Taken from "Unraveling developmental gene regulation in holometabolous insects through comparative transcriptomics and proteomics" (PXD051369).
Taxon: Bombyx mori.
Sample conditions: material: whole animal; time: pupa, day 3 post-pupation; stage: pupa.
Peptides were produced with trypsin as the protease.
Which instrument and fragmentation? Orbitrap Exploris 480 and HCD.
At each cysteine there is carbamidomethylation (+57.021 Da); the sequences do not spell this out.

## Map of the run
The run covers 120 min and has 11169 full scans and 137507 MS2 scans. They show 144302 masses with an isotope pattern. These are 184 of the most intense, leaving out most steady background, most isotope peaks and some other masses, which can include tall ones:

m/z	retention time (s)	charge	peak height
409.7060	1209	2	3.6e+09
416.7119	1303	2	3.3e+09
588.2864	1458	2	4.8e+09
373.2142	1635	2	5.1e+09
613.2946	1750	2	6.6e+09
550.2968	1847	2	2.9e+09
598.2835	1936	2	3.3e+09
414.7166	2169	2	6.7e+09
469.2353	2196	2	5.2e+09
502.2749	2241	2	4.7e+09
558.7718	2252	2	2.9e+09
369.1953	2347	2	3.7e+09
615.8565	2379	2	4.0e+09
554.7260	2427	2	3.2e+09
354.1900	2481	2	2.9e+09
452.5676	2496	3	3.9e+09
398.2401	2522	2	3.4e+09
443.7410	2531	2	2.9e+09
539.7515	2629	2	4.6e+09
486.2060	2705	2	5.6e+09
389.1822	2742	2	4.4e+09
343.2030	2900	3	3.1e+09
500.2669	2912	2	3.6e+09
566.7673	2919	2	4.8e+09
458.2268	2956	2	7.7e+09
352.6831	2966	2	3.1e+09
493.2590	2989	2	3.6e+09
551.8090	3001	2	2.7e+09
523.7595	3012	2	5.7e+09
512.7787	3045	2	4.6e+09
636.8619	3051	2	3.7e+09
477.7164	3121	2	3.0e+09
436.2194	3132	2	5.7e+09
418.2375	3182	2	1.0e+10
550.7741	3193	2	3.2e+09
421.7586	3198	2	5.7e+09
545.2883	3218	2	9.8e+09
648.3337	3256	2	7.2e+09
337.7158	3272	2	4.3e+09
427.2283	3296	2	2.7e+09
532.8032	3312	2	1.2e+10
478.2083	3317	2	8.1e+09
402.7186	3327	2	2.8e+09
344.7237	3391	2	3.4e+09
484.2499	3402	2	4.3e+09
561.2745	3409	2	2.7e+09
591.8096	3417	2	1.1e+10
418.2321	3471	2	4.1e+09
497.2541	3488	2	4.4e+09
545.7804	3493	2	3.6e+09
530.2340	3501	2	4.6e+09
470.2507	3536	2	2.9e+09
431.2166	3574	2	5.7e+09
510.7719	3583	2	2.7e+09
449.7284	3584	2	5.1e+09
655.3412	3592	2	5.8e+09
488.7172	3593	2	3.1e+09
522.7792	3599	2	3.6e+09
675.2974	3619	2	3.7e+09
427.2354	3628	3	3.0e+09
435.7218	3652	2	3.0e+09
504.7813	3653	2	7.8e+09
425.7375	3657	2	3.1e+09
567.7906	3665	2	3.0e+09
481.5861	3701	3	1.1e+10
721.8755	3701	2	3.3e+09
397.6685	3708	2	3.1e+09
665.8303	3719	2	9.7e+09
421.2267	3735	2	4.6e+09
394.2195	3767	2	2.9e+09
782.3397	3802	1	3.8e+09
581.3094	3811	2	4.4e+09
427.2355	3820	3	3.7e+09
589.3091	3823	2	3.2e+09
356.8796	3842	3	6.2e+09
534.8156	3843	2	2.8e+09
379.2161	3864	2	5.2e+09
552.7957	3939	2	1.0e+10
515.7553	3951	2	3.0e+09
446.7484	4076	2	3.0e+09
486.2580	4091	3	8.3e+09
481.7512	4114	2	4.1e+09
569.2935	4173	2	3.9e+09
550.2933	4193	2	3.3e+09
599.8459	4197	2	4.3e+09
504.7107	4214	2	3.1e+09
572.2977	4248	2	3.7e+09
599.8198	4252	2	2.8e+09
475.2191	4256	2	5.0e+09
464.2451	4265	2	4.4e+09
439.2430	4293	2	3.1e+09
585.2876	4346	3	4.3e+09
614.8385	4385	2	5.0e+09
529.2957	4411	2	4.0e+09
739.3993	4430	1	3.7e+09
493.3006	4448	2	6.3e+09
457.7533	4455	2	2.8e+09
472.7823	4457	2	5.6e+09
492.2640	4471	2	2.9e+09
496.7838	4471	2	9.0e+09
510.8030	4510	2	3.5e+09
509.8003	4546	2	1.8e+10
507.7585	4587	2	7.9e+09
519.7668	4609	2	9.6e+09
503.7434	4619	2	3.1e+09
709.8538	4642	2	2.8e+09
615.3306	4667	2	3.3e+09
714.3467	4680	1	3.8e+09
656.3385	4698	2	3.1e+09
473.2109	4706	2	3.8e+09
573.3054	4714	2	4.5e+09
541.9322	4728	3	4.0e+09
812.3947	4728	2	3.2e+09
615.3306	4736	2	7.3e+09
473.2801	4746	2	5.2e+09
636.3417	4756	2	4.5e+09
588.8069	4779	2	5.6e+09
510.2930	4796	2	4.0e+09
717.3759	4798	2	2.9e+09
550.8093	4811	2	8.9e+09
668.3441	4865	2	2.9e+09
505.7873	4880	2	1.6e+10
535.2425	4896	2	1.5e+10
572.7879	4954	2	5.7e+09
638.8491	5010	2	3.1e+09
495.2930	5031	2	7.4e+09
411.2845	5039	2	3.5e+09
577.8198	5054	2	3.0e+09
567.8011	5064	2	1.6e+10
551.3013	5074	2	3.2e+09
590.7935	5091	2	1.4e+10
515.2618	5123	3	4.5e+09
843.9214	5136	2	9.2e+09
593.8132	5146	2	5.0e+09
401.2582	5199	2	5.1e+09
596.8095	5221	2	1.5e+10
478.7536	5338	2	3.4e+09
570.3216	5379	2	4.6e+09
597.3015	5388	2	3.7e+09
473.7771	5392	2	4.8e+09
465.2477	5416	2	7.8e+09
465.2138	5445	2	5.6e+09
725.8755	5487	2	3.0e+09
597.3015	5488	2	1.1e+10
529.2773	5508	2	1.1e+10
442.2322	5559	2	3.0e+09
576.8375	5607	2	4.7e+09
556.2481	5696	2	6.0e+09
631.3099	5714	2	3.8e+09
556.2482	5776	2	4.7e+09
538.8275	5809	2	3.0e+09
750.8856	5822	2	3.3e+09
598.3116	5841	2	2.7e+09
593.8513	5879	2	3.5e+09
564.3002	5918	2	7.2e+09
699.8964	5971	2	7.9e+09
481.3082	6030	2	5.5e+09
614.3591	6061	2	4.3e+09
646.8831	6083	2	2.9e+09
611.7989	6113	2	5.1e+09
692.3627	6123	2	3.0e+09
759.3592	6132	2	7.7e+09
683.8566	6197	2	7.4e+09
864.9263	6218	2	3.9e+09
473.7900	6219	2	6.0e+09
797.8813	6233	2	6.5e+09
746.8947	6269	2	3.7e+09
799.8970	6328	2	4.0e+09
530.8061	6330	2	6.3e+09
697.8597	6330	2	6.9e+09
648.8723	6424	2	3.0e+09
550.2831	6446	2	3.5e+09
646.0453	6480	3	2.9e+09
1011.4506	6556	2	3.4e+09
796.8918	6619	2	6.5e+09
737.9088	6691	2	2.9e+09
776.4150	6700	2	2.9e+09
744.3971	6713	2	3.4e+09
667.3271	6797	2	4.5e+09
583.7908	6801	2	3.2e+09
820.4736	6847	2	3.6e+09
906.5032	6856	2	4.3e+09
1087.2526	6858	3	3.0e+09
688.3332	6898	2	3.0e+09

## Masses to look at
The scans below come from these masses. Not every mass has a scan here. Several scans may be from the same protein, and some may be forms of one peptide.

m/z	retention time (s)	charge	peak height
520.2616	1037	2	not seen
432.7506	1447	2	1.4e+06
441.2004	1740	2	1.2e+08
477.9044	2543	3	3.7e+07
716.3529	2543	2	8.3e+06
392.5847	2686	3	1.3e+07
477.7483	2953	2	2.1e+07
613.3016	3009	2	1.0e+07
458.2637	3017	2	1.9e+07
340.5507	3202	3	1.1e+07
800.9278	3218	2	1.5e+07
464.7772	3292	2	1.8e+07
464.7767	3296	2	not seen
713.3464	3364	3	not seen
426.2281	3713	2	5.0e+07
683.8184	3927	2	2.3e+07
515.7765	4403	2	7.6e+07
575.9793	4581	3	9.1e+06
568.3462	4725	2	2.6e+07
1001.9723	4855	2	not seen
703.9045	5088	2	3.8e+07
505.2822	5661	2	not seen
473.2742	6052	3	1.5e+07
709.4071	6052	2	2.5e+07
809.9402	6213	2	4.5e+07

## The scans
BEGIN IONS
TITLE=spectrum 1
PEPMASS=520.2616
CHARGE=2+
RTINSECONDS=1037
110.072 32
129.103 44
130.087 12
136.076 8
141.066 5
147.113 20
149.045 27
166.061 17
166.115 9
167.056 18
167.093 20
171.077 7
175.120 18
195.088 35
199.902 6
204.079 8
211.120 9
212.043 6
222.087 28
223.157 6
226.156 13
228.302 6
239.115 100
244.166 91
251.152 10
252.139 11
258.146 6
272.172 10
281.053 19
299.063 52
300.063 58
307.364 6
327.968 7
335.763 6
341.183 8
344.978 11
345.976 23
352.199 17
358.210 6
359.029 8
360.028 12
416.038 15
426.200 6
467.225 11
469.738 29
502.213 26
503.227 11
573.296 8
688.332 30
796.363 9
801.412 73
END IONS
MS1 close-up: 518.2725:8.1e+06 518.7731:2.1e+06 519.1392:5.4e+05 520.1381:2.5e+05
Annotated peaks: 147.113 (y1), 244.166 (y2), 358.210 (y3), 573.296 (y5), 688.332 (y6), 801.412 (y7), 469.738 (y8^2), 239.115 (b2), 352.199 (b3), 467.225 (b4), 796.363 (b7), 129.103 (y1-H2O), 130.087 (y1-NH3), 226.156 (y2-H2O), 341.183 (y3-NH3), 211.120 (a2), 223.157 (int(HI-CO)), 251.152 (int(HI)), 110.072 (imm. H)
Candidate: THIDNTNPK
Posterior probability: 99%
From: Eukaryotic translation initiation factor 4 gamma 3-like (A0A8R2M8Z1)

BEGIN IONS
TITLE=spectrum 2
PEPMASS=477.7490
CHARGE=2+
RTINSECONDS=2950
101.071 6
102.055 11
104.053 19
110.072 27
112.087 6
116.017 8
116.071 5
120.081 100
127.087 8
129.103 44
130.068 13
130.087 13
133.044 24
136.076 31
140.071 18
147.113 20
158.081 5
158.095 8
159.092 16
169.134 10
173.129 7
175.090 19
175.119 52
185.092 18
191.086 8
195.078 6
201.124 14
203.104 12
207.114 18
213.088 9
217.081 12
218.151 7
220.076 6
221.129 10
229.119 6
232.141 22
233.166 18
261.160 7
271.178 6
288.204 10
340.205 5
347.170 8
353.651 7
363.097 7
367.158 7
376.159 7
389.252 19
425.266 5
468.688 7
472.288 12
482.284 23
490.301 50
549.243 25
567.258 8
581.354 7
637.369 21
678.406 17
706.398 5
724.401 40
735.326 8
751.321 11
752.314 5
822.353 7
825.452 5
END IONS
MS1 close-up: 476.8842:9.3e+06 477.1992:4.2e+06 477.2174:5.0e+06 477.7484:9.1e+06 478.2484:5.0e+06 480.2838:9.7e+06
Annotated peaks: 175.119 (y1), 288.204 (y2), 389.252 (y3), 490.301 (y4), 637.369 (y5), 724.401 (y6), 825.452 (y7), 158.095 (y1-NH3), 271.178 (y2-NH3), 472.288 (y4-H2O), 213.088 (b2-H2O), 102.055 (a1), 203.104 (a2), 112.087 (imm. R-NH3), 120.081 (imm. F)
Candidate: ETSFTTIR
Posterior probability: 99%
From: Eukaryotic translation initiation factor 4 gamma 3-like (A0A8R2M8Z1)
Probable co-eluting peptide: CSDLDCPVGHLR (3+), giving 363.097 (b3), 425.266 (y3), 482.284 (y4), 581.354 (y5), 678.406 (y6)

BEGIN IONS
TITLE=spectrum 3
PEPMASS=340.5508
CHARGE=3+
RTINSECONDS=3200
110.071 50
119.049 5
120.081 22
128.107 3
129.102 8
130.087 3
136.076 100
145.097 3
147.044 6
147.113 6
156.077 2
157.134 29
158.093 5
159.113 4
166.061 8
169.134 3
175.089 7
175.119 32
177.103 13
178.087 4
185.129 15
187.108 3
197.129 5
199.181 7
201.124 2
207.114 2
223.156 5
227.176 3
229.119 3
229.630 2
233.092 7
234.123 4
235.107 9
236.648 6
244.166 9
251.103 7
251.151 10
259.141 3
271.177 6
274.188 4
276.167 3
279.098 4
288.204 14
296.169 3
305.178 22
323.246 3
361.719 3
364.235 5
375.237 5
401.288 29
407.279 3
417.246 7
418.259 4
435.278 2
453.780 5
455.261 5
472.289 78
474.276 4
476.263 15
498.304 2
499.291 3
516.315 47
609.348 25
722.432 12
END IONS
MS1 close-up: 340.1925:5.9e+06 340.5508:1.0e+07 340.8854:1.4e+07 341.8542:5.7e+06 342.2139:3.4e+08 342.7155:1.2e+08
Annotated peaks: 175.119 (y1), 276.167 (y2), 375.237 (y3), 472.289 (y4), 236.648 (y4^2), 609.348 (y5), 305.178 (y5^2), 722.432 (y6), 361.719 (y6^2), 418.259 (y7^2), 453.780 (y8^2), 185.129 (b2), 158.093 (y1-NH3), 259.141 (y2-NH3), 455.261 (y4-NH3), 296.169 (y5-H2O^2), 157.134 (a2), 169.134 (int(PV-CO)), 197.129 (int(PV)), 199.181 (int(II-CO)), 201.124 (int(VT)), 223.156 (int(IH-CO)), 227.176 (int(II)), 251.151 (int(IH)), 364.235 (int(IIH)), 110.071 (imm. H)
Candidate: LAIIHPVTR
Posterior probability: 99%
From: Eukaryotic translation initiation factor 4 gamma 3-like (A0A8R2M8Z1)

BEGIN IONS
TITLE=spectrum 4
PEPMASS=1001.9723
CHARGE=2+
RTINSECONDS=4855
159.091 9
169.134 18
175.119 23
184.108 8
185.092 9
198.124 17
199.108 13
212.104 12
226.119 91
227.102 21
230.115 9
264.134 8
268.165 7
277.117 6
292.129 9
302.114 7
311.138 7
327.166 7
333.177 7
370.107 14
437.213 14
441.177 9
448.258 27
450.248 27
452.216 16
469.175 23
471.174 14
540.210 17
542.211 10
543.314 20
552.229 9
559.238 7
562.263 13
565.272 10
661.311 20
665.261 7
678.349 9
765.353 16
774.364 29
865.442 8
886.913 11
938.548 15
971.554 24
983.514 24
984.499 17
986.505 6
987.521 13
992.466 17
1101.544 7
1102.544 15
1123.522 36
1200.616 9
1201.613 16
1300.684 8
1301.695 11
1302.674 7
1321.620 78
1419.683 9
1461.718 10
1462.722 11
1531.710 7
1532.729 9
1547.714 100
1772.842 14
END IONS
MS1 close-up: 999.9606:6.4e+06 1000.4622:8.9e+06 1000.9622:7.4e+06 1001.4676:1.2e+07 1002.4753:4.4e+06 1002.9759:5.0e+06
Annotated peaks: 175.119 (y1), 565.272 (y4), 765.353 (y6), 1123.522 (y9), 562.263 (y9^2), 1321.620 (y11), 661.311 (y11^2), 1547.714 (y13), 774.364 (y13^2), 1772.842 (y15), 886.913 (y15^2), 230.115 (b2), 327.166 (b3), 212.104 (b2-H2O), 437.213 (b4-H2O), 992.466 (precursor-H2O^2), 452.216 (int(PQPE))
Candidate: QTPQPEPTPNFAEEFNR at M+1
Posterior probability: 99%
From: Eukaryotic translation initiation factor 4 gamma 3-like (A0A8R2M8Z1)

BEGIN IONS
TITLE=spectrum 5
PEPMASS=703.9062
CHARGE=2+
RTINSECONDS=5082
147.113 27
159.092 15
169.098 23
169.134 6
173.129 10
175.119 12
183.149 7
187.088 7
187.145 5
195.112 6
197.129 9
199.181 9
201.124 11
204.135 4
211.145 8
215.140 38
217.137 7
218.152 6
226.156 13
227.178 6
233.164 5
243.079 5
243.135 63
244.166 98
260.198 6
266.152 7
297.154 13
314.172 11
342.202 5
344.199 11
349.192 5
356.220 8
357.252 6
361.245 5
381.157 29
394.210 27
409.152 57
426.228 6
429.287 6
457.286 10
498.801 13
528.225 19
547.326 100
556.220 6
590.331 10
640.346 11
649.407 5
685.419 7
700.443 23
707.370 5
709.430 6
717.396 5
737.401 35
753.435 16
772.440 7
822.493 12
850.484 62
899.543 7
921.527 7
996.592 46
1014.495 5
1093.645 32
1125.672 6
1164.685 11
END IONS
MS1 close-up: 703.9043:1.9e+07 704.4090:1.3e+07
Annotated peaks: 147.113 (y1), 244.166 (y2), 357.252 (y3), 700.443 (y6), 899.543 (y8), 996.592 (y9), 498.801 (y9^2), 1093.645 (y10), 547.326 (y10^2), 1164.685 (y11), 243.135 (b2), 314.172 (b3), 707.370 (b7), 226.156 (y2-H2O), 215.140 (a2), 169.098 (int(AP)), 169.134 (int(PV-CO)), 183.149 (int(IP-CO)), 195.112 (int(PP)), 197.129 (int(PV)), 211.145 (int(IP)), 266.152 (int(APP)), 297.154 (int(PAQ)), 344.199 (int(PVF)), 394.210 (int(PPAQ)), 457.286 (int(PVFI)), 590.331 (int(PPAQPV)), 640.346 (int(PAQPVF))
Candidate: IEAPPAQPVFIPK
Posterior probability: 99%
From: Eukaryotic translation initiation factor 4 gamma 3-like (A0A8R2M8Z1)

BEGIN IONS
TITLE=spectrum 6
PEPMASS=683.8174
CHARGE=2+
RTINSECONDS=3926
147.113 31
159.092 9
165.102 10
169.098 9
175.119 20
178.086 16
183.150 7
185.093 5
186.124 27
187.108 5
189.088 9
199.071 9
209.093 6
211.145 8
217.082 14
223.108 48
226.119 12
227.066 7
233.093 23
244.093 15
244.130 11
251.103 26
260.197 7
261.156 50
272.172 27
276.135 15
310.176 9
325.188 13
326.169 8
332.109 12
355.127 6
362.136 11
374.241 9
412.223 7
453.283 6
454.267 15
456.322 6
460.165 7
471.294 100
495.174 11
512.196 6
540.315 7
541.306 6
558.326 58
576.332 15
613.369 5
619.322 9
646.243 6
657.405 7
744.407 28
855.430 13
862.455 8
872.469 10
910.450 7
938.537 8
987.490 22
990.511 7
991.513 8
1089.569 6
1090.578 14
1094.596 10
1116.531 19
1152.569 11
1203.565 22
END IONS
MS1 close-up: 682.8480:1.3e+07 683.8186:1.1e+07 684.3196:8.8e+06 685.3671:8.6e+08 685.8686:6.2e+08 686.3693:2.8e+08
Annotated peaks: 147.113 (y1), 261.156 (y2), 374.241 (y3), 471.294 (y4), 558.326 (y5), 744.407 (y6), 872.469 (y7), 987.490 (y8), 1116.531 (y9), 1203.565 (y10), 251.103 (b2), 495.174 (b4), 244.130 (y2-NH3), 453.283 (y4-H2O), 454.267 (y4-NH3), 540.315 (y5-H2O), 855.430 (y7-NH3), 233.093 (b2-H2O), 362.136 (b3-H2O), 223.108 (a2), 183.150 (int(PL-CO)), 185.093 (int(SP)), 189.088 (int(SE-CO)), 199.071 (int(SE-H2O)), 211.145 (int(PL)), 217.082 (int(SE)), 244.093 (int(DQ)), 325.188 (int(PLN)), 332.109 (int(SED)), 412.223 (int(SPLN)), 159.092 (imm. W)
Candidate: YSEDQWSPLNK
Posterior probability: 99%
From: Eukaryotic translation initiation factor 4 gamma 3-like (A0A8R2M8Z1)

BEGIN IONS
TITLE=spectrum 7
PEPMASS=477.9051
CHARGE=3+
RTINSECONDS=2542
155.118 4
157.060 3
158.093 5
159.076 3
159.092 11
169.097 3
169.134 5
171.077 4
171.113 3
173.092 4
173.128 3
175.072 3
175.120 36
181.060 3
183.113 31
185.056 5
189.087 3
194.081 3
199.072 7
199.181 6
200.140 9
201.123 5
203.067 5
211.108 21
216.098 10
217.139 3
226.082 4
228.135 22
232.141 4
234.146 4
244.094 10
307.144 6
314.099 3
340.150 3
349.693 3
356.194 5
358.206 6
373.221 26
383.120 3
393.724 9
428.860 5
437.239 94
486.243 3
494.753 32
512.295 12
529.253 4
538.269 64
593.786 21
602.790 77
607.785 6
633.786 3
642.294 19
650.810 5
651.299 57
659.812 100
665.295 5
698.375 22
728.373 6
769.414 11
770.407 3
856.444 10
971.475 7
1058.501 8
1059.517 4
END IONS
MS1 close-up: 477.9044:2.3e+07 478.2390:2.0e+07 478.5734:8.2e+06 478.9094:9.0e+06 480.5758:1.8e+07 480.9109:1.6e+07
Annotated peaks: 175.120 (y1), 373.221 (y3), 358.206 (y5^2), 393.724 (y6^2), 437.239 (y7^2), 494.753 (y8^2), 538.269 (y9^2), 602.790 (y10^2), 659.812 (y11^2), 228.135 (b2), 158.093 (y1-NH3), 356.194 (y3-NH3), 512.295 (y4-NH3), 698.375 (y5-NH3), 349.693 (y5-NH3^2), 769.414 (y6-NH3), 856.444 (y7-NH3), 971.475 (y8-NH3), 486.243 (y8-NH3^2), 1058.501 (y9-NH3), 593.786 (y10-H2O^2), 650.810 (y11-H2O^2), 651.299 (y11-NH3^2), 211.108 (b2-NH3), 340.150 (b3-NH3), 200.140 (a2), 159.076 (int(SA)), 175.072 (int(SD-CO)), 185.056 (int(SD-H2O)), 203.067 (int(SD)), 216.098 (int(NE-CO)), 226.082 (int(NE-H2O)), 244.094 (int(NE)), 159.092 (imm. W)
Candidate: LNESDSAWRPTR
Posterior probability: 99%
From: Eukaryotic translation initiation factor 4 gamma 3-like (A0A8R2M8Z1)

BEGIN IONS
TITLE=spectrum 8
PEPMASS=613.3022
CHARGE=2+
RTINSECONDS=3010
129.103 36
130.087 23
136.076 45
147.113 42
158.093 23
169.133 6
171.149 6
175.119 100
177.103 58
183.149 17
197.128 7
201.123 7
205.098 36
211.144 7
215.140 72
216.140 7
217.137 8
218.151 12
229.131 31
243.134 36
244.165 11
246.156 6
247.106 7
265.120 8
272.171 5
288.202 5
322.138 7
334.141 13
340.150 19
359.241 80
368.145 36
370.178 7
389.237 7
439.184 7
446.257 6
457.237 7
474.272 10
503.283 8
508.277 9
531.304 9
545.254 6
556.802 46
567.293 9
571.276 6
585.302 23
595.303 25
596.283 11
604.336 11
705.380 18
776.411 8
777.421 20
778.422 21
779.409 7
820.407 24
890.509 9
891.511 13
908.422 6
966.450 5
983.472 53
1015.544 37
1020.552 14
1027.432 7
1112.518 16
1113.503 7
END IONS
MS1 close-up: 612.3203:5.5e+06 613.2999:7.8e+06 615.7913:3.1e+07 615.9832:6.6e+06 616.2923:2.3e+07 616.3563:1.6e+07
Annotated peaks: 147.113 (y1), 389.237 (y3), 503.283 (y4), 604.336 (y5), 705.380 (y6), 820.407 (y7), 983.472 (y8), 1112.518 (y9), 243.134 (b2), 129.103 (y1-H2O), 130.087 (y1-NH3), 966.450 (y8-NH3), 215.140 (a2), 136.076 (imm. Y)
Candidate: IEYDTTNLEK
Posterior probability: 99%
From: Eukaryotic translation initiation factor 4 gamma 3-like (A0A8R2M8Z1)

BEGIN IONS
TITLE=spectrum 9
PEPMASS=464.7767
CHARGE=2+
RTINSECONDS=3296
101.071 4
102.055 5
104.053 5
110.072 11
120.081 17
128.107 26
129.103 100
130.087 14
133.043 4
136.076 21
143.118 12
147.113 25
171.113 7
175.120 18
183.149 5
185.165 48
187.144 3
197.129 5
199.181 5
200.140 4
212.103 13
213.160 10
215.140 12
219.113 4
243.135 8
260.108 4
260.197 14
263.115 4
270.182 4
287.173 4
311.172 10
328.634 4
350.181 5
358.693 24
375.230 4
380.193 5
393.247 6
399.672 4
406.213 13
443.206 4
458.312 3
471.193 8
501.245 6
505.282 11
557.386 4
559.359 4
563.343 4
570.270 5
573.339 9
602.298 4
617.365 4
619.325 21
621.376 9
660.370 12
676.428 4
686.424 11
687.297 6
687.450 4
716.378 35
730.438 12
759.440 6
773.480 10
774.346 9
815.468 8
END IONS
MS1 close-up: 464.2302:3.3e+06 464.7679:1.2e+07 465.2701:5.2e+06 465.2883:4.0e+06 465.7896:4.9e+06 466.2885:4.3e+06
Annotated peaks: 175.120 (y1), 557.386 (y5), 686.424 (y6), 815.468 (y7), 243.135 (b2), 215.140 (a2), 102.055 (imm. E)
Candidate: IEEAIVVR
Posterior probability: 90%
From: Ribosome biogenesis regulatory protein (101743869, A0A8R2AF85)

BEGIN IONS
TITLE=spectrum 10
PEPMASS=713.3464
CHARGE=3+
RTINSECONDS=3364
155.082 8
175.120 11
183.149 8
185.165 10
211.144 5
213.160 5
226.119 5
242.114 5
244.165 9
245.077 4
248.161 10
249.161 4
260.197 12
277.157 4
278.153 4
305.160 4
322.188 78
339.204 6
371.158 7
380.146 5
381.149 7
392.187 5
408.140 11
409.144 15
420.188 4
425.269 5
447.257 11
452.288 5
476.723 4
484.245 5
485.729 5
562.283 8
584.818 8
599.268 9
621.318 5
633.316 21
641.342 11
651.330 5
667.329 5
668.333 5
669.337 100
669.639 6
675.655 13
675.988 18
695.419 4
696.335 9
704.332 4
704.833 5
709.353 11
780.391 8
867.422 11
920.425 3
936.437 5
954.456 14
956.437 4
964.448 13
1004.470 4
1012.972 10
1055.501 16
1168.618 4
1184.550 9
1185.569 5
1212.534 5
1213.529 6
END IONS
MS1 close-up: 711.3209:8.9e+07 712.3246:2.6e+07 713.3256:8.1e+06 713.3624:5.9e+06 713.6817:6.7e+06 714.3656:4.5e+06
Annotated peaks: 248.161 (y2), 447.257 (y4), 562.283 (y5), 709.353 (y6), 780.391 (y7), 867.422 (y8), 954.456 (y9), 1055.501 (y10), 1184.550 (y11), 964.448 (y18^2), 1012.972 (y19^2), 675.655 (y19^3), 211.144 (b2), 484.245 (b5), 936.437 (y9-H2O), 704.833 (y13-H2O^2), 1004.470 (y19-NH3^2), 183.149 (a2), 242.114 (int(PGS)), 371.158 (int(PGSE)), 599.268 (int(PGSELD)), 675.988 (y19^3 13C)
Candidate: IPGSELDNKETSSAFDAQTK
Posterior probability: 99%
From: Eukaryotic translation initiation factor 4 gamma 3-like (A0A8R2M8Z1)

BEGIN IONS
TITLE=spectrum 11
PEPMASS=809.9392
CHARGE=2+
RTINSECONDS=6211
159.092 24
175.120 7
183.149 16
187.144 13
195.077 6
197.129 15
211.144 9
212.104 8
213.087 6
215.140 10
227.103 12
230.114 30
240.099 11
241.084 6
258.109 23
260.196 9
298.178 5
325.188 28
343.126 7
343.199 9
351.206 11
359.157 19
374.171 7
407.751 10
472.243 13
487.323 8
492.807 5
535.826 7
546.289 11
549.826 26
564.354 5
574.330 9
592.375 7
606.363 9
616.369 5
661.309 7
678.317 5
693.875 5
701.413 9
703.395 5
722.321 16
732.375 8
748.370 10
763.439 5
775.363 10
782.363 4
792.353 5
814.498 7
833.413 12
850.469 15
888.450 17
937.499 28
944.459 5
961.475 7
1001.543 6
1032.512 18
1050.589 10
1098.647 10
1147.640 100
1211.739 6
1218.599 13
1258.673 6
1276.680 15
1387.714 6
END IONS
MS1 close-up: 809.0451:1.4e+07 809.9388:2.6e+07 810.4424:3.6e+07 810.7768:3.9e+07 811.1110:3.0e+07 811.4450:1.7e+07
Annotated peaks: 260.196 (y2), 487.323 (y4), 616.369 (y5), 763.439 (y6), 850.469 (y7), 937.499 (y8), 1050.589 (y9), 1147.640 (y10), 574.330 (y10^2), 1276.680 (y11), 215.140 (b2), 343.199 (b3), 472.243 (b4), 1258.673 (y11-H2O), 1387.714 (y12-NH3), 693.875 (y12-H2O^2), 197.129 (b2-H2O), 325.188 (b3-H2O), 187.144 (a2), 298.178 (int(PLS)), 359.157 (int(TQE))
Candidate: ITQEPLSSFENIIK
Posterior probability: 99%
From: Eukaryotic translation initiation factor 4 gamma 3-like (A0A8R2M8Z1)
Probable co-eluting peptide: KGPIPAHLLGNIWAQTWGNVEK (3+), giving 546.289 (y5), 564.354 (b6), 701.413 (b7), 732.375 (y6), 814.498 (b8), 961.475 (y8), 1032.512 (y9), 1098.647 (b11), 1211.739 (b12), 1218.599 (y10)

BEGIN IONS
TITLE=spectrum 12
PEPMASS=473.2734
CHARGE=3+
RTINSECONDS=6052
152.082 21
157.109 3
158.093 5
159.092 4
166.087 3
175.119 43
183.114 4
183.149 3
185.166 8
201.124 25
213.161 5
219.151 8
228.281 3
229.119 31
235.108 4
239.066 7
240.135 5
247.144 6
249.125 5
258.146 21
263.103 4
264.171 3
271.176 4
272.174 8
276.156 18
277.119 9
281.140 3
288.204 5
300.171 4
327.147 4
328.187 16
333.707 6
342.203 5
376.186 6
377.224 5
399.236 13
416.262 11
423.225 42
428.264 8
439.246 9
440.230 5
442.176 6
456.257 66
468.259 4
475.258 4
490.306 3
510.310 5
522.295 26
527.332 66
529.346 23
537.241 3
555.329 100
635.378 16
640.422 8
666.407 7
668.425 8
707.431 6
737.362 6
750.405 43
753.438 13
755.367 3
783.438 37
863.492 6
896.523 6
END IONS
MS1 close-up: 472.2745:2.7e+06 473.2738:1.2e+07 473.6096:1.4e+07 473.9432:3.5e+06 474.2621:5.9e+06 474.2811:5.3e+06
Annotated peaks: 276.156 (y2), 423.225 (y3), 522.295 (y4), 635.378 (y5), 750.405 (y6), 863.492 (y7), 399.236 (b3), 456.257 (b4), 555.329 (b5), 783.438 (b7), 896.523 (b8), 258.146 (y2-H2O), 428.264 (a4), 527.332 (a5), 185.166 (int(VI-CO)), 201.124 (int(ID-CO)), 213.161 (int(VI)), 219.151 (int(VF-CO)), 229.119 (int(ID)), 247.144 (int(VF)), 249.125 (int(FE-CO)), 277.119 (int(FE)), 328.187 (int(VID)), 342.203 (int(IDL)), 376.186 (int(VFE)), 475.258 (int(DLVF))
Candidate: RLEGVIDLVFEK
Posterior probability: 99%
From: Eukaryotic translation initiation factor 4 gamma 3-like (A0A8R2M8Z1)

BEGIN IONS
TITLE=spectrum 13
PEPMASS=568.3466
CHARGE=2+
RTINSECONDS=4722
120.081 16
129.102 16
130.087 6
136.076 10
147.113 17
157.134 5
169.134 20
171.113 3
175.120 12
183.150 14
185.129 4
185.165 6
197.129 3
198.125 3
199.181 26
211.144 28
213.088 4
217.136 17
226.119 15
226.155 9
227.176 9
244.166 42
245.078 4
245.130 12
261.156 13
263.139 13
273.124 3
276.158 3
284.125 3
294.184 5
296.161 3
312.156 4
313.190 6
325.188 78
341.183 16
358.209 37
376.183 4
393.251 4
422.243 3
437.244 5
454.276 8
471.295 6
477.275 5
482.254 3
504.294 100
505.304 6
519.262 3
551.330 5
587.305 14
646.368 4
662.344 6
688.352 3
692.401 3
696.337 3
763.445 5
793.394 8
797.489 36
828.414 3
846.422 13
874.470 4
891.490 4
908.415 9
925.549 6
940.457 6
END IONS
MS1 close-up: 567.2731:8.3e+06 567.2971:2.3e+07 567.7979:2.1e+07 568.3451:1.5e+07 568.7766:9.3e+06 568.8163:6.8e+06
Annotated peaks: 175.120 (y1), 797.489 (y7), 925.549 (y8), 211.144 (b2), 454.276 (y8-H2O^2), 183.150 (a2)
Candidate: LPQPTTILPR
Posterior probability: 90%
From: Ribosome biogenesis regulatory protein (101743869, A0A8R2AF85)

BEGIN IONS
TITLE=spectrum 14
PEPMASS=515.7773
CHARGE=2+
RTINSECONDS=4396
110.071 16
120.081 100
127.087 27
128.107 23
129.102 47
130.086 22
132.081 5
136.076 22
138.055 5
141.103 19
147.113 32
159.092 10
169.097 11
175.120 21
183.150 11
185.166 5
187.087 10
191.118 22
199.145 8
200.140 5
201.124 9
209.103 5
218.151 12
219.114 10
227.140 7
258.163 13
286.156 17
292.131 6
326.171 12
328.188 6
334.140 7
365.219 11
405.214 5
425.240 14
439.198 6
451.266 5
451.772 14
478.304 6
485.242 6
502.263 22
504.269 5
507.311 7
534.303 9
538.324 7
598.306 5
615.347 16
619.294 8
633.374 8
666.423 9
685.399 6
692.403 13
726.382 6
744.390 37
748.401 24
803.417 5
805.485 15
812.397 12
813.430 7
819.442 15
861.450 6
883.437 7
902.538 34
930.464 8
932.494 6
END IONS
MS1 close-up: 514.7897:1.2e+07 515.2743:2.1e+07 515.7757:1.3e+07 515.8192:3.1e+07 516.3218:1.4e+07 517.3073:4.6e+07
Annotated peaks: 175.120 (y1), 405.214 (y3), 502.263 (y4), 615.347 (y5), 744.390 (y6), 930.464 (y7), 286.156 (b2), 726.382 (b6), 258.163 (a2), 159.092 (imm. W)
Candidate: VWELPTER at M+1
Posterior probability: 90%
From: Ribosome biogenesis regulatory protein (101743869, A0A8R2AF85)

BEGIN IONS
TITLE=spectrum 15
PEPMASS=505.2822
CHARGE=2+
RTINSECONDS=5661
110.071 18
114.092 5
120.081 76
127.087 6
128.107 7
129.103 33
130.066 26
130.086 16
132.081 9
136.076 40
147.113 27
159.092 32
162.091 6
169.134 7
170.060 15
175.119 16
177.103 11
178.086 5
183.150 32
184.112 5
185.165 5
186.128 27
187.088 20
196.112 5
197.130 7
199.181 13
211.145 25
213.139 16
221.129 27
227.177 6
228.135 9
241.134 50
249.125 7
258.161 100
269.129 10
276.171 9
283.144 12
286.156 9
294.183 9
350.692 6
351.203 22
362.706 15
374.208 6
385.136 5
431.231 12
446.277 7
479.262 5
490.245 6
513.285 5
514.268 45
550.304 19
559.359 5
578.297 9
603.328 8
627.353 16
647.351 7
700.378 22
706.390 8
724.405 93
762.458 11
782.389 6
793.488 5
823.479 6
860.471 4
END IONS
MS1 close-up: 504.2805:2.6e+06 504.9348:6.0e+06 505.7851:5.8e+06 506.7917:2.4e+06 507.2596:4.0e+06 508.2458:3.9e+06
Annotated peaks: 147.113 (y1), 294.183 (y2), 351.203 (y3), 514.268 (y4), 627.353 (y5), 724.405 (y6), 362.706 (y6^2), 823.479 (y7), 286.156 (b2), 129.103 (y1-H2O), 130.086 (y1-NH3), 276.171 (y2-H2O), 249.125 (y4-NH3^2), 258.161 (a2), 169.134 (int(VP-CO)), 183.150 (int(PL-CO)), 197.130 (int(VP)), 211.145 (int(PL)), 374.208 (int(PLY)), 431.231 (int(PLYG)), 578.297 (int(PLYGF)), 120.081 (imm. F), 136.076 (imm. Y), 159.092 (imm. W)
Candidate: WVPLYGFK
Posterior probability: 99%
From: Ribosome biogenesis regulatory protein (101743869, A0A8R2AF85)

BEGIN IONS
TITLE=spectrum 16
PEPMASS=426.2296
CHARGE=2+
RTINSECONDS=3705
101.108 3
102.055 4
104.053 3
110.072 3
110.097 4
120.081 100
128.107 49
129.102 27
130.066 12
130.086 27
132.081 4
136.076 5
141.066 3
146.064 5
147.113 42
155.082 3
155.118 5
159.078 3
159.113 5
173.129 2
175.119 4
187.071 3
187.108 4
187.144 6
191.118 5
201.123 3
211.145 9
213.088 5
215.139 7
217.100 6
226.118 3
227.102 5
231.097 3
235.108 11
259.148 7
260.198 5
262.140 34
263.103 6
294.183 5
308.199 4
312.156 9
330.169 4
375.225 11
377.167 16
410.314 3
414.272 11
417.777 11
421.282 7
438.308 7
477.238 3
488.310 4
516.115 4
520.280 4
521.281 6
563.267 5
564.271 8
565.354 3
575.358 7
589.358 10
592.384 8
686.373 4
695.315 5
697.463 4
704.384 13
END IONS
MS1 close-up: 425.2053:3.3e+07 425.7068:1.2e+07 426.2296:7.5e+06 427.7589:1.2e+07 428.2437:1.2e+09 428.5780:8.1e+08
Annotated peaks: 147.113 (y1), 262.140 (y2), 375.225 (y3), 488.310 (y4), 589.358 (y5), 704.384 (y6), 263.103 (b2), 477.238 (b4), 129.102 (y1-H2O), 130.086 (y1-NH3), 686.373 (y6-H2O), 235.108 (a2), 187.144 (int(TL-CO)), 215.139 (int(TL)), 312.156 (int(DTL-H2O)), 330.169 (int(DTL)), 101.108 (imm. K), 120.081 (imm. F)
Candidate: FDTLLDK
Posterior probability: 99%
From: Eukaryotic translation initiation factor 4 gamma 3-like (A0A8R2M8Z1)

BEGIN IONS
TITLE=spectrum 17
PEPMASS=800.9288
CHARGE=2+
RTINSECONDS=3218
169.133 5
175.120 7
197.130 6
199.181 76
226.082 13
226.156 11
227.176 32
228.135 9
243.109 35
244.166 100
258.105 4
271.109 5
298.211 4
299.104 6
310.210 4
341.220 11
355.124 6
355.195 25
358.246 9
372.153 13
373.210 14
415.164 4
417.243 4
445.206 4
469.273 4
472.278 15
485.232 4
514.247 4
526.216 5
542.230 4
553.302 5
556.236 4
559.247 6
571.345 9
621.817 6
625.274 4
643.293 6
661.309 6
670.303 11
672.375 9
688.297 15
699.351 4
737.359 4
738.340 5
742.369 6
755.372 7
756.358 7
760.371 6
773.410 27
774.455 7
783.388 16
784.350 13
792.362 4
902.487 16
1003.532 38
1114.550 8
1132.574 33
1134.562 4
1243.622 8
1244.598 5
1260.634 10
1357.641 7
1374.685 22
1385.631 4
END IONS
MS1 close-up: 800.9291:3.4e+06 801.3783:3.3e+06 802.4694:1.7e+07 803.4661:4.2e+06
Annotated peaks: 244.166 (y2), 373.210 (y3), 472.278 (y4), 571.345 (y5), 902.487 (y8), 1003.532 (y9), 1132.574 (y10), 1260.634 (y11), 1374.685 (y12), 227.176 (b2), 341.220 (b3), 469.273 (b4), 226.156 (y2-H2O), 355.195 (y3-H2O), 621.817 (y11-H2O^2), 1357.641 (y12-NH3), 199.181 (a2), 228.135 (int(IN)), 243.109 (int(NQ)), 372.153 (int(NQE))
Candidate: IINQETETTVVEPK
Posterior probability: 99%
From: Eukaryotic translation initiation factor 4 gamma 3-like (A0A8R2M8Z1)

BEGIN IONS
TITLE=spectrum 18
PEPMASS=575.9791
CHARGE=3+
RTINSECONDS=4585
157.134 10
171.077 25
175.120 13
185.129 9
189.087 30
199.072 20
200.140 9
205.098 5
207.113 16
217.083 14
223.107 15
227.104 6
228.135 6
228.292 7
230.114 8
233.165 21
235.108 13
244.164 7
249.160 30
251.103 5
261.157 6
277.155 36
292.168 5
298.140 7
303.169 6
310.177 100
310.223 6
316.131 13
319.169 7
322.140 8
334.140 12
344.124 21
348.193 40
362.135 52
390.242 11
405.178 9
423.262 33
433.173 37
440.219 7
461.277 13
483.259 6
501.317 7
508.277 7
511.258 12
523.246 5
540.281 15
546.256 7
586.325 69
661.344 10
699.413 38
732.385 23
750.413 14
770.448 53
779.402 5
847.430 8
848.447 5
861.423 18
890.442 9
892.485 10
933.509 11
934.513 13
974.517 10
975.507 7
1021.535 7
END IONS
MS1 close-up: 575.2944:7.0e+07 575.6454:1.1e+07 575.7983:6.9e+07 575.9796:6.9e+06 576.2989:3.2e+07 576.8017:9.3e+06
Annotated peaks: 175.120 (y1), 501.317 (y4), 661.344 (y5), 732.385 (y6), 861.423 (y7), 974.517 (y8), 540.281 (b5), 319.169 (b6^2), 750.413 (b7), 523.246 (b5-NH3), 975.507 (b9-NH3)
Candidate: NKPEAPLLEACNVIR at M+2
Posterior probability: 90%
From: Eukaryotic translation initiation factor 4 gamma 3-like (A0A8R2M8Z1)

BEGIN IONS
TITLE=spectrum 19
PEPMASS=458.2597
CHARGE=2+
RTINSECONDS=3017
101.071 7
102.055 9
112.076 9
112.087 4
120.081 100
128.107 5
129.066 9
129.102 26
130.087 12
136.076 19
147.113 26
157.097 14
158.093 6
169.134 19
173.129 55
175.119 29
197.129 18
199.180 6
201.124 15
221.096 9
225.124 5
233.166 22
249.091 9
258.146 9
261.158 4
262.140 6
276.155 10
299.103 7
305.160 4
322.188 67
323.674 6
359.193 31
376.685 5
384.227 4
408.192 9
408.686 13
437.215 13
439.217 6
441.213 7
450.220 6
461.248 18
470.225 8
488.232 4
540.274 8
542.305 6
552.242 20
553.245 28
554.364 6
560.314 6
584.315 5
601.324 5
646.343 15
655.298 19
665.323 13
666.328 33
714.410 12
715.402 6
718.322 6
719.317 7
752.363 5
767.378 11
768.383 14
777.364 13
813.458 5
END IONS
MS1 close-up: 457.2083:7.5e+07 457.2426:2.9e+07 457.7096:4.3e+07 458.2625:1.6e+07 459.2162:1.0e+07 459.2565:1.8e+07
Annotated peaks: 147.113 (y1), 262.140 (y2), 450.220 (y4), 646.343 (y6), 323.674 (y6^2), 157.097 (b2), 130.087 (y1-NH3), 129.102 (a2)
Candidate: VGLPVTSDK
Posterior probability: 90%
From: Ribosome biogenesis regulatory protein (101743869, A0A8R2AF85)

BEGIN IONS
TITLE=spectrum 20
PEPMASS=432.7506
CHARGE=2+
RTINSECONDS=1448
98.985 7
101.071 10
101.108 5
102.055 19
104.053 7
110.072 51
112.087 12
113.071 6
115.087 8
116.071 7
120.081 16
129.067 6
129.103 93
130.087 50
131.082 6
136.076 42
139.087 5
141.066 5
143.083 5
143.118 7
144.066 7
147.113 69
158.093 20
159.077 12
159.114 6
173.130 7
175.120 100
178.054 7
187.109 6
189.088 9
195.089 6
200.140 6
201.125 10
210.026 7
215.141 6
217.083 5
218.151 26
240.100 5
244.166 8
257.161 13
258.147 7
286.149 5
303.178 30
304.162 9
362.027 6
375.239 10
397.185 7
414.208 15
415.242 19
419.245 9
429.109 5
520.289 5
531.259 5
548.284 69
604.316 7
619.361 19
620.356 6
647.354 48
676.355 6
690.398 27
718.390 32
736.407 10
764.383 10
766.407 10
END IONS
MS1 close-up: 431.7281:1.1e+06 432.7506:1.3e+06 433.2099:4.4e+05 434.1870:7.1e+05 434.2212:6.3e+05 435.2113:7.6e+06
Annotated peaks: 147.113 (y1), 218.151 (y2), 419.245 (b3), 548.284 (b4), 647.354 (b5), 718.390 (b6), 129.103 (y1-H2O), 130.087 (y1-NH3), 200.140 (y2-H2O), 201.125 (y2-NH3), 531.259 (b4-NH3), 520.289 (a4), 619.361 (a5), 690.398 (a6), 101.108 (imm. K), 102.055 (imm. E), 112.087 (imm. R-NH3), 136.076 (imm. Y)
Candidate: RVYEVAK
Posterior probability: 90%
From: Eukaryotic translation initiation factor 4 gamma 3-like (A0A8R2M8Z1)

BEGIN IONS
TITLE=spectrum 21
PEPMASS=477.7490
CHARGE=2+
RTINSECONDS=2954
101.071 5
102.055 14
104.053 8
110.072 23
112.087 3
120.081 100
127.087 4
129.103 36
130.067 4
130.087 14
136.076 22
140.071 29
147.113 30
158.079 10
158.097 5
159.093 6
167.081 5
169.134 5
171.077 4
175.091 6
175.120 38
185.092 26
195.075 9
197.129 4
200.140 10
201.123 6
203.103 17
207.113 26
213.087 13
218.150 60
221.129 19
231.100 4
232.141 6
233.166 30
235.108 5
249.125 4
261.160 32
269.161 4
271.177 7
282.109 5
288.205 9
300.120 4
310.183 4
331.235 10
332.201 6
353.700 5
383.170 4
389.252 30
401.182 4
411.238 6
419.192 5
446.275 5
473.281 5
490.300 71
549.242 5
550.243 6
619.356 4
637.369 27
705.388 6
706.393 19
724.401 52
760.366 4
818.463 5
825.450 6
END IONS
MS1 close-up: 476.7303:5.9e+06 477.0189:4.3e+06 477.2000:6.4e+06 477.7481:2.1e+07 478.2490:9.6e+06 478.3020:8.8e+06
Same precursor as scan 2 and at about the same time. The peaks in common include that scan's y1, y2, y3, y4, y5, y6 and y7.
Annotated peaks: 175.120 (y1), 288.205 (y2), 389.252 (y3), 490.300 (y4), 637.369 (y5), 724.401 (y6), 825.450 (y7), 231.100 (b2), 271.177 (y2-NH3), 619.356 (y5-H2O), 310.183 (y5-H2O^2), 706.393 (y6-H2O), 353.700 (y6-H2O^2), 213.087 (b2-H2O), 300.120 (b3-H2O), 102.055 (a1), 203.103 (a2), 207.113 (int(SF-CO)), 221.129 (int(FT-CO)), 235.108 (int(SF)), 249.125 (int(FT)), 112.087 (imm. R-NH3), 120.081 (imm. F)
Candidate: ETSFTTIR
Posterior probability: 99%
From: Eukaryotic translation initiation factor 4 gamma 3-like (A0A8R2M8Z1)

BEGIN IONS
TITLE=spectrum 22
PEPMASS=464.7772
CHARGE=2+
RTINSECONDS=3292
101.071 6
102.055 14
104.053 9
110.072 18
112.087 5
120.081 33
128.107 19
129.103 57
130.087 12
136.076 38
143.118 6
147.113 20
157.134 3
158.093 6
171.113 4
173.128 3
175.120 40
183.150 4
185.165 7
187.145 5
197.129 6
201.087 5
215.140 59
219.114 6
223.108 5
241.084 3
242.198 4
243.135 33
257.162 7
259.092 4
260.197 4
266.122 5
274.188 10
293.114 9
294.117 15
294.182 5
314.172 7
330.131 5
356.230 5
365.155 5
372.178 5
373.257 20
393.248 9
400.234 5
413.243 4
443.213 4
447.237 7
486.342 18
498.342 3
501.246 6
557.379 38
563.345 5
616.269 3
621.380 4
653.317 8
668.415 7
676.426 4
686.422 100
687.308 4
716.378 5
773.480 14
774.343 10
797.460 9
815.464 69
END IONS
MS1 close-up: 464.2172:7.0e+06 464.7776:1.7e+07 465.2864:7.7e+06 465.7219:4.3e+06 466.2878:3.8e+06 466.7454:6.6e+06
Same precursor as scan 9 and at about the same time. Shared peaks include scan 9's b2, y1, y5, y6 and y7.
Annotated peaks: 175.120 (y1), 274.188 (y2), 373.257 (y3), 486.342 (y4), 557.379 (y5), 686.422 (y6), 815.464 (y7), 243.135 (b2), 372.178 (b3), 443.213 (b4), 158.093 (y1-NH3), 257.162 (y2-NH3), 356.230 (y3-NH3), 668.415 (y6-H2O), 797.460 (y7-H2O), 215.140 (a2), 201.087 (int(EA)), 241.084 (int(EE-H2O)), 259.092 (int(EE)), 314.172 (int(EAI)), 330.131 (int(EEA)), 413.243 (int(EAIV)), 102.055 (imm. E), 112.087 (imm. R-NH3)
Candidate: IEEAIVVR
Posterior probability: 99%
From: Ribosome biogenesis regulatory protein (101743869, A0A8R2AF85)

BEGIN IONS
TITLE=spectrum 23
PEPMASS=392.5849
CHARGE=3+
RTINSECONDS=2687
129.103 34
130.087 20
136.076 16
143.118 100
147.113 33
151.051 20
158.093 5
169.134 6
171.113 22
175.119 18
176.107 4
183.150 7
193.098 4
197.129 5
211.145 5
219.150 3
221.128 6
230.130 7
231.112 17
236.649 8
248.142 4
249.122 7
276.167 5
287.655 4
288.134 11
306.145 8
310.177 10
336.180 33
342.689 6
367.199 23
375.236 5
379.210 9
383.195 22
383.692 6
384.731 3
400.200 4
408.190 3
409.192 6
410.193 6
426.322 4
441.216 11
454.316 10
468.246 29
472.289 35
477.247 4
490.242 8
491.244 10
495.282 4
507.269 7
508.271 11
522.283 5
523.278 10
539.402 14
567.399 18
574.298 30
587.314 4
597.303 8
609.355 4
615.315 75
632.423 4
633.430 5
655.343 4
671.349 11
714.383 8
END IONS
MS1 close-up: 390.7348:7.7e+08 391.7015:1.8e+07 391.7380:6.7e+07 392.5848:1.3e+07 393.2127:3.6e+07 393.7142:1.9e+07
Relative to scan 3, the neutral mass is about 156.10 Da heavier. The peaks in common include scan 3's y1, y2, y3, y4 and y4^2.
Annotated peaks: 175.119 (y1), 276.167 (y2), 375.236 (y3), 472.289 (y4), 236.649 (y4^2), 454.316 (b4), 567.399 (b5), 158.093 (y1-NH3), 219.150 (b4-NH3^2), 426.322 (a4), 539.402 (a5)
Candidate: RLAIIHPVTR
Posterior probability: 90%
From: Eukaryotic translation initiation factor 4 gamma 3-like (A0A8R2M8Z1)

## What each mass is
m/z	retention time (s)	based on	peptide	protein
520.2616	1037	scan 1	THIDNTNPK	Eukaryotic translation initiation factor 4 gamma 3-like (A0A8R2M8Z1)
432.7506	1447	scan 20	RVYEVAK	Eukaryotic translation initiation factor 4 gamma 3-like (A0A8R2M8Z1)
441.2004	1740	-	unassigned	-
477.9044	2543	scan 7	LNESDSAWRPTR	Eukaryotic translation initiation factor 4 gamma 3-like (A0A8R2M8Z1)
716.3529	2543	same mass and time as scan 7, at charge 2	LNESDSAWRPTR	Eukaryotic translation initiation factor 4 gamma 3-like (A0A8R2M8Z1)
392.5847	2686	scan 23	RLAIIHPVTR	Eukaryotic translation initiation factor 4 gamma 3-like (A0A8R2M8Z1)
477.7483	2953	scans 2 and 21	ETSFTTIR	Eukaryotic translation initiation factor 4 gamma 3-like (A0A8R2M8Z1)
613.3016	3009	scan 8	IEYDTTNLEK	Eukaryotic translation initiation factor 4 gamma 3-like (A0A8R2M8Z1)
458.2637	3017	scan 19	VGLPVTSDK	Ribosome biogenesis regulatory protein (A0A8R2AF85)
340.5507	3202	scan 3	LAIIHPVTR	Eukaryotic translation initiation factor 4 gamma 3-like (A0A8R2M8Z1)
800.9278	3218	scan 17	IINQETETTVVEPK	Eukaryotic translation initiation factor 4 gamma 3-like (A0A8R2M8Z1)
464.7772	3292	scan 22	IEEAIVVR	Ribosome biogenesis regulatory protein (A0A8R2AF85)
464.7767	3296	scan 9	IEEAIVVR	Ribosome biogenesis regulatory protein (A0A8R2AF85)
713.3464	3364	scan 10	IPGSELDNKETSSAFDAQTK	Eukaryotic translation initiation factor 4 gamma 3-like (A0A8R2M8Z1)
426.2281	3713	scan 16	FDTLLDK	Eukaryotic translation initiation factor 4 gamma 3-like (A0A8R2M8Z1)
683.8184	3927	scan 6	YSEDQWSPLNK	Eukaryotic translation initiation factor 4 gamma 3-like (A0A8R2M8Z1)
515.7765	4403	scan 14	VWELPTER at M+1	Ribosome biogenesis regulatory protein (A0A8R2AF85)
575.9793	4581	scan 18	NKPEAPLLEACNVIR at M+2	Eukaryotic translation initiation factor 4 gamma 3-like (A0A8R2M8Z1)
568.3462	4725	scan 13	LPQPTTILPR	Ribosome biogenesis regulatory protein (A0A8R2AF85)
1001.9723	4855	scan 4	QTPQPEPTPNFAEEFNR at M+1	Eukaryotic translation initiation factor 4 gamma 3-like (A0A8R2M8Z1)
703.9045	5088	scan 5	IEAPPAQPVFIPK	Eukaryotic translation initiation factor 4 gamma 3-like (A0A8R2M8Z1)
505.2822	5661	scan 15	WVPLYGFK	Ribosome biogenesis regulatory protein (A0A8R2AF85)
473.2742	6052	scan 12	RLEGVIDLVFEK	Eukaryotic translation initiation factor 4 gamma 3-like (A0A8R2M8Z1)
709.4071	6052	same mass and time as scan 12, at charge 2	RLEGVIDLVFEK	Eukaryotic translation initiation factor 4 gamma 3-like (A0A8R2M8Z1)
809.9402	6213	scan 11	ITQEPLSSFENIIK	Eukaryotic translation initiation factor 4 gamma 3-like (A0A8R2M8Z1)

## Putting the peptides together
- Scans 1, 2, 3, 4, 5, 6, 7, 8, 10, 11, 12, 16, 17, 18, 20, 21 and 23: 16 peptides of Eukaryotic translation initiation factor 4 gamma 3-like (A0A8R2M8Z1). These scans cover residues 382-391, 412-435, 653-670, 712-725, 735-777, 887-899, 902-912, 934-948, 1029-1040, 1073-1079 and 1090-1101 of its 1869 residues.
- Scans 9, 13, 14, 15, 19 and 22: 5 peptides of Ribosome biogenesis regulatory protein (101743869, A0A8R2AF85). These scans cover residues 72-97, 136-143 and 201-209 of its 352 residues.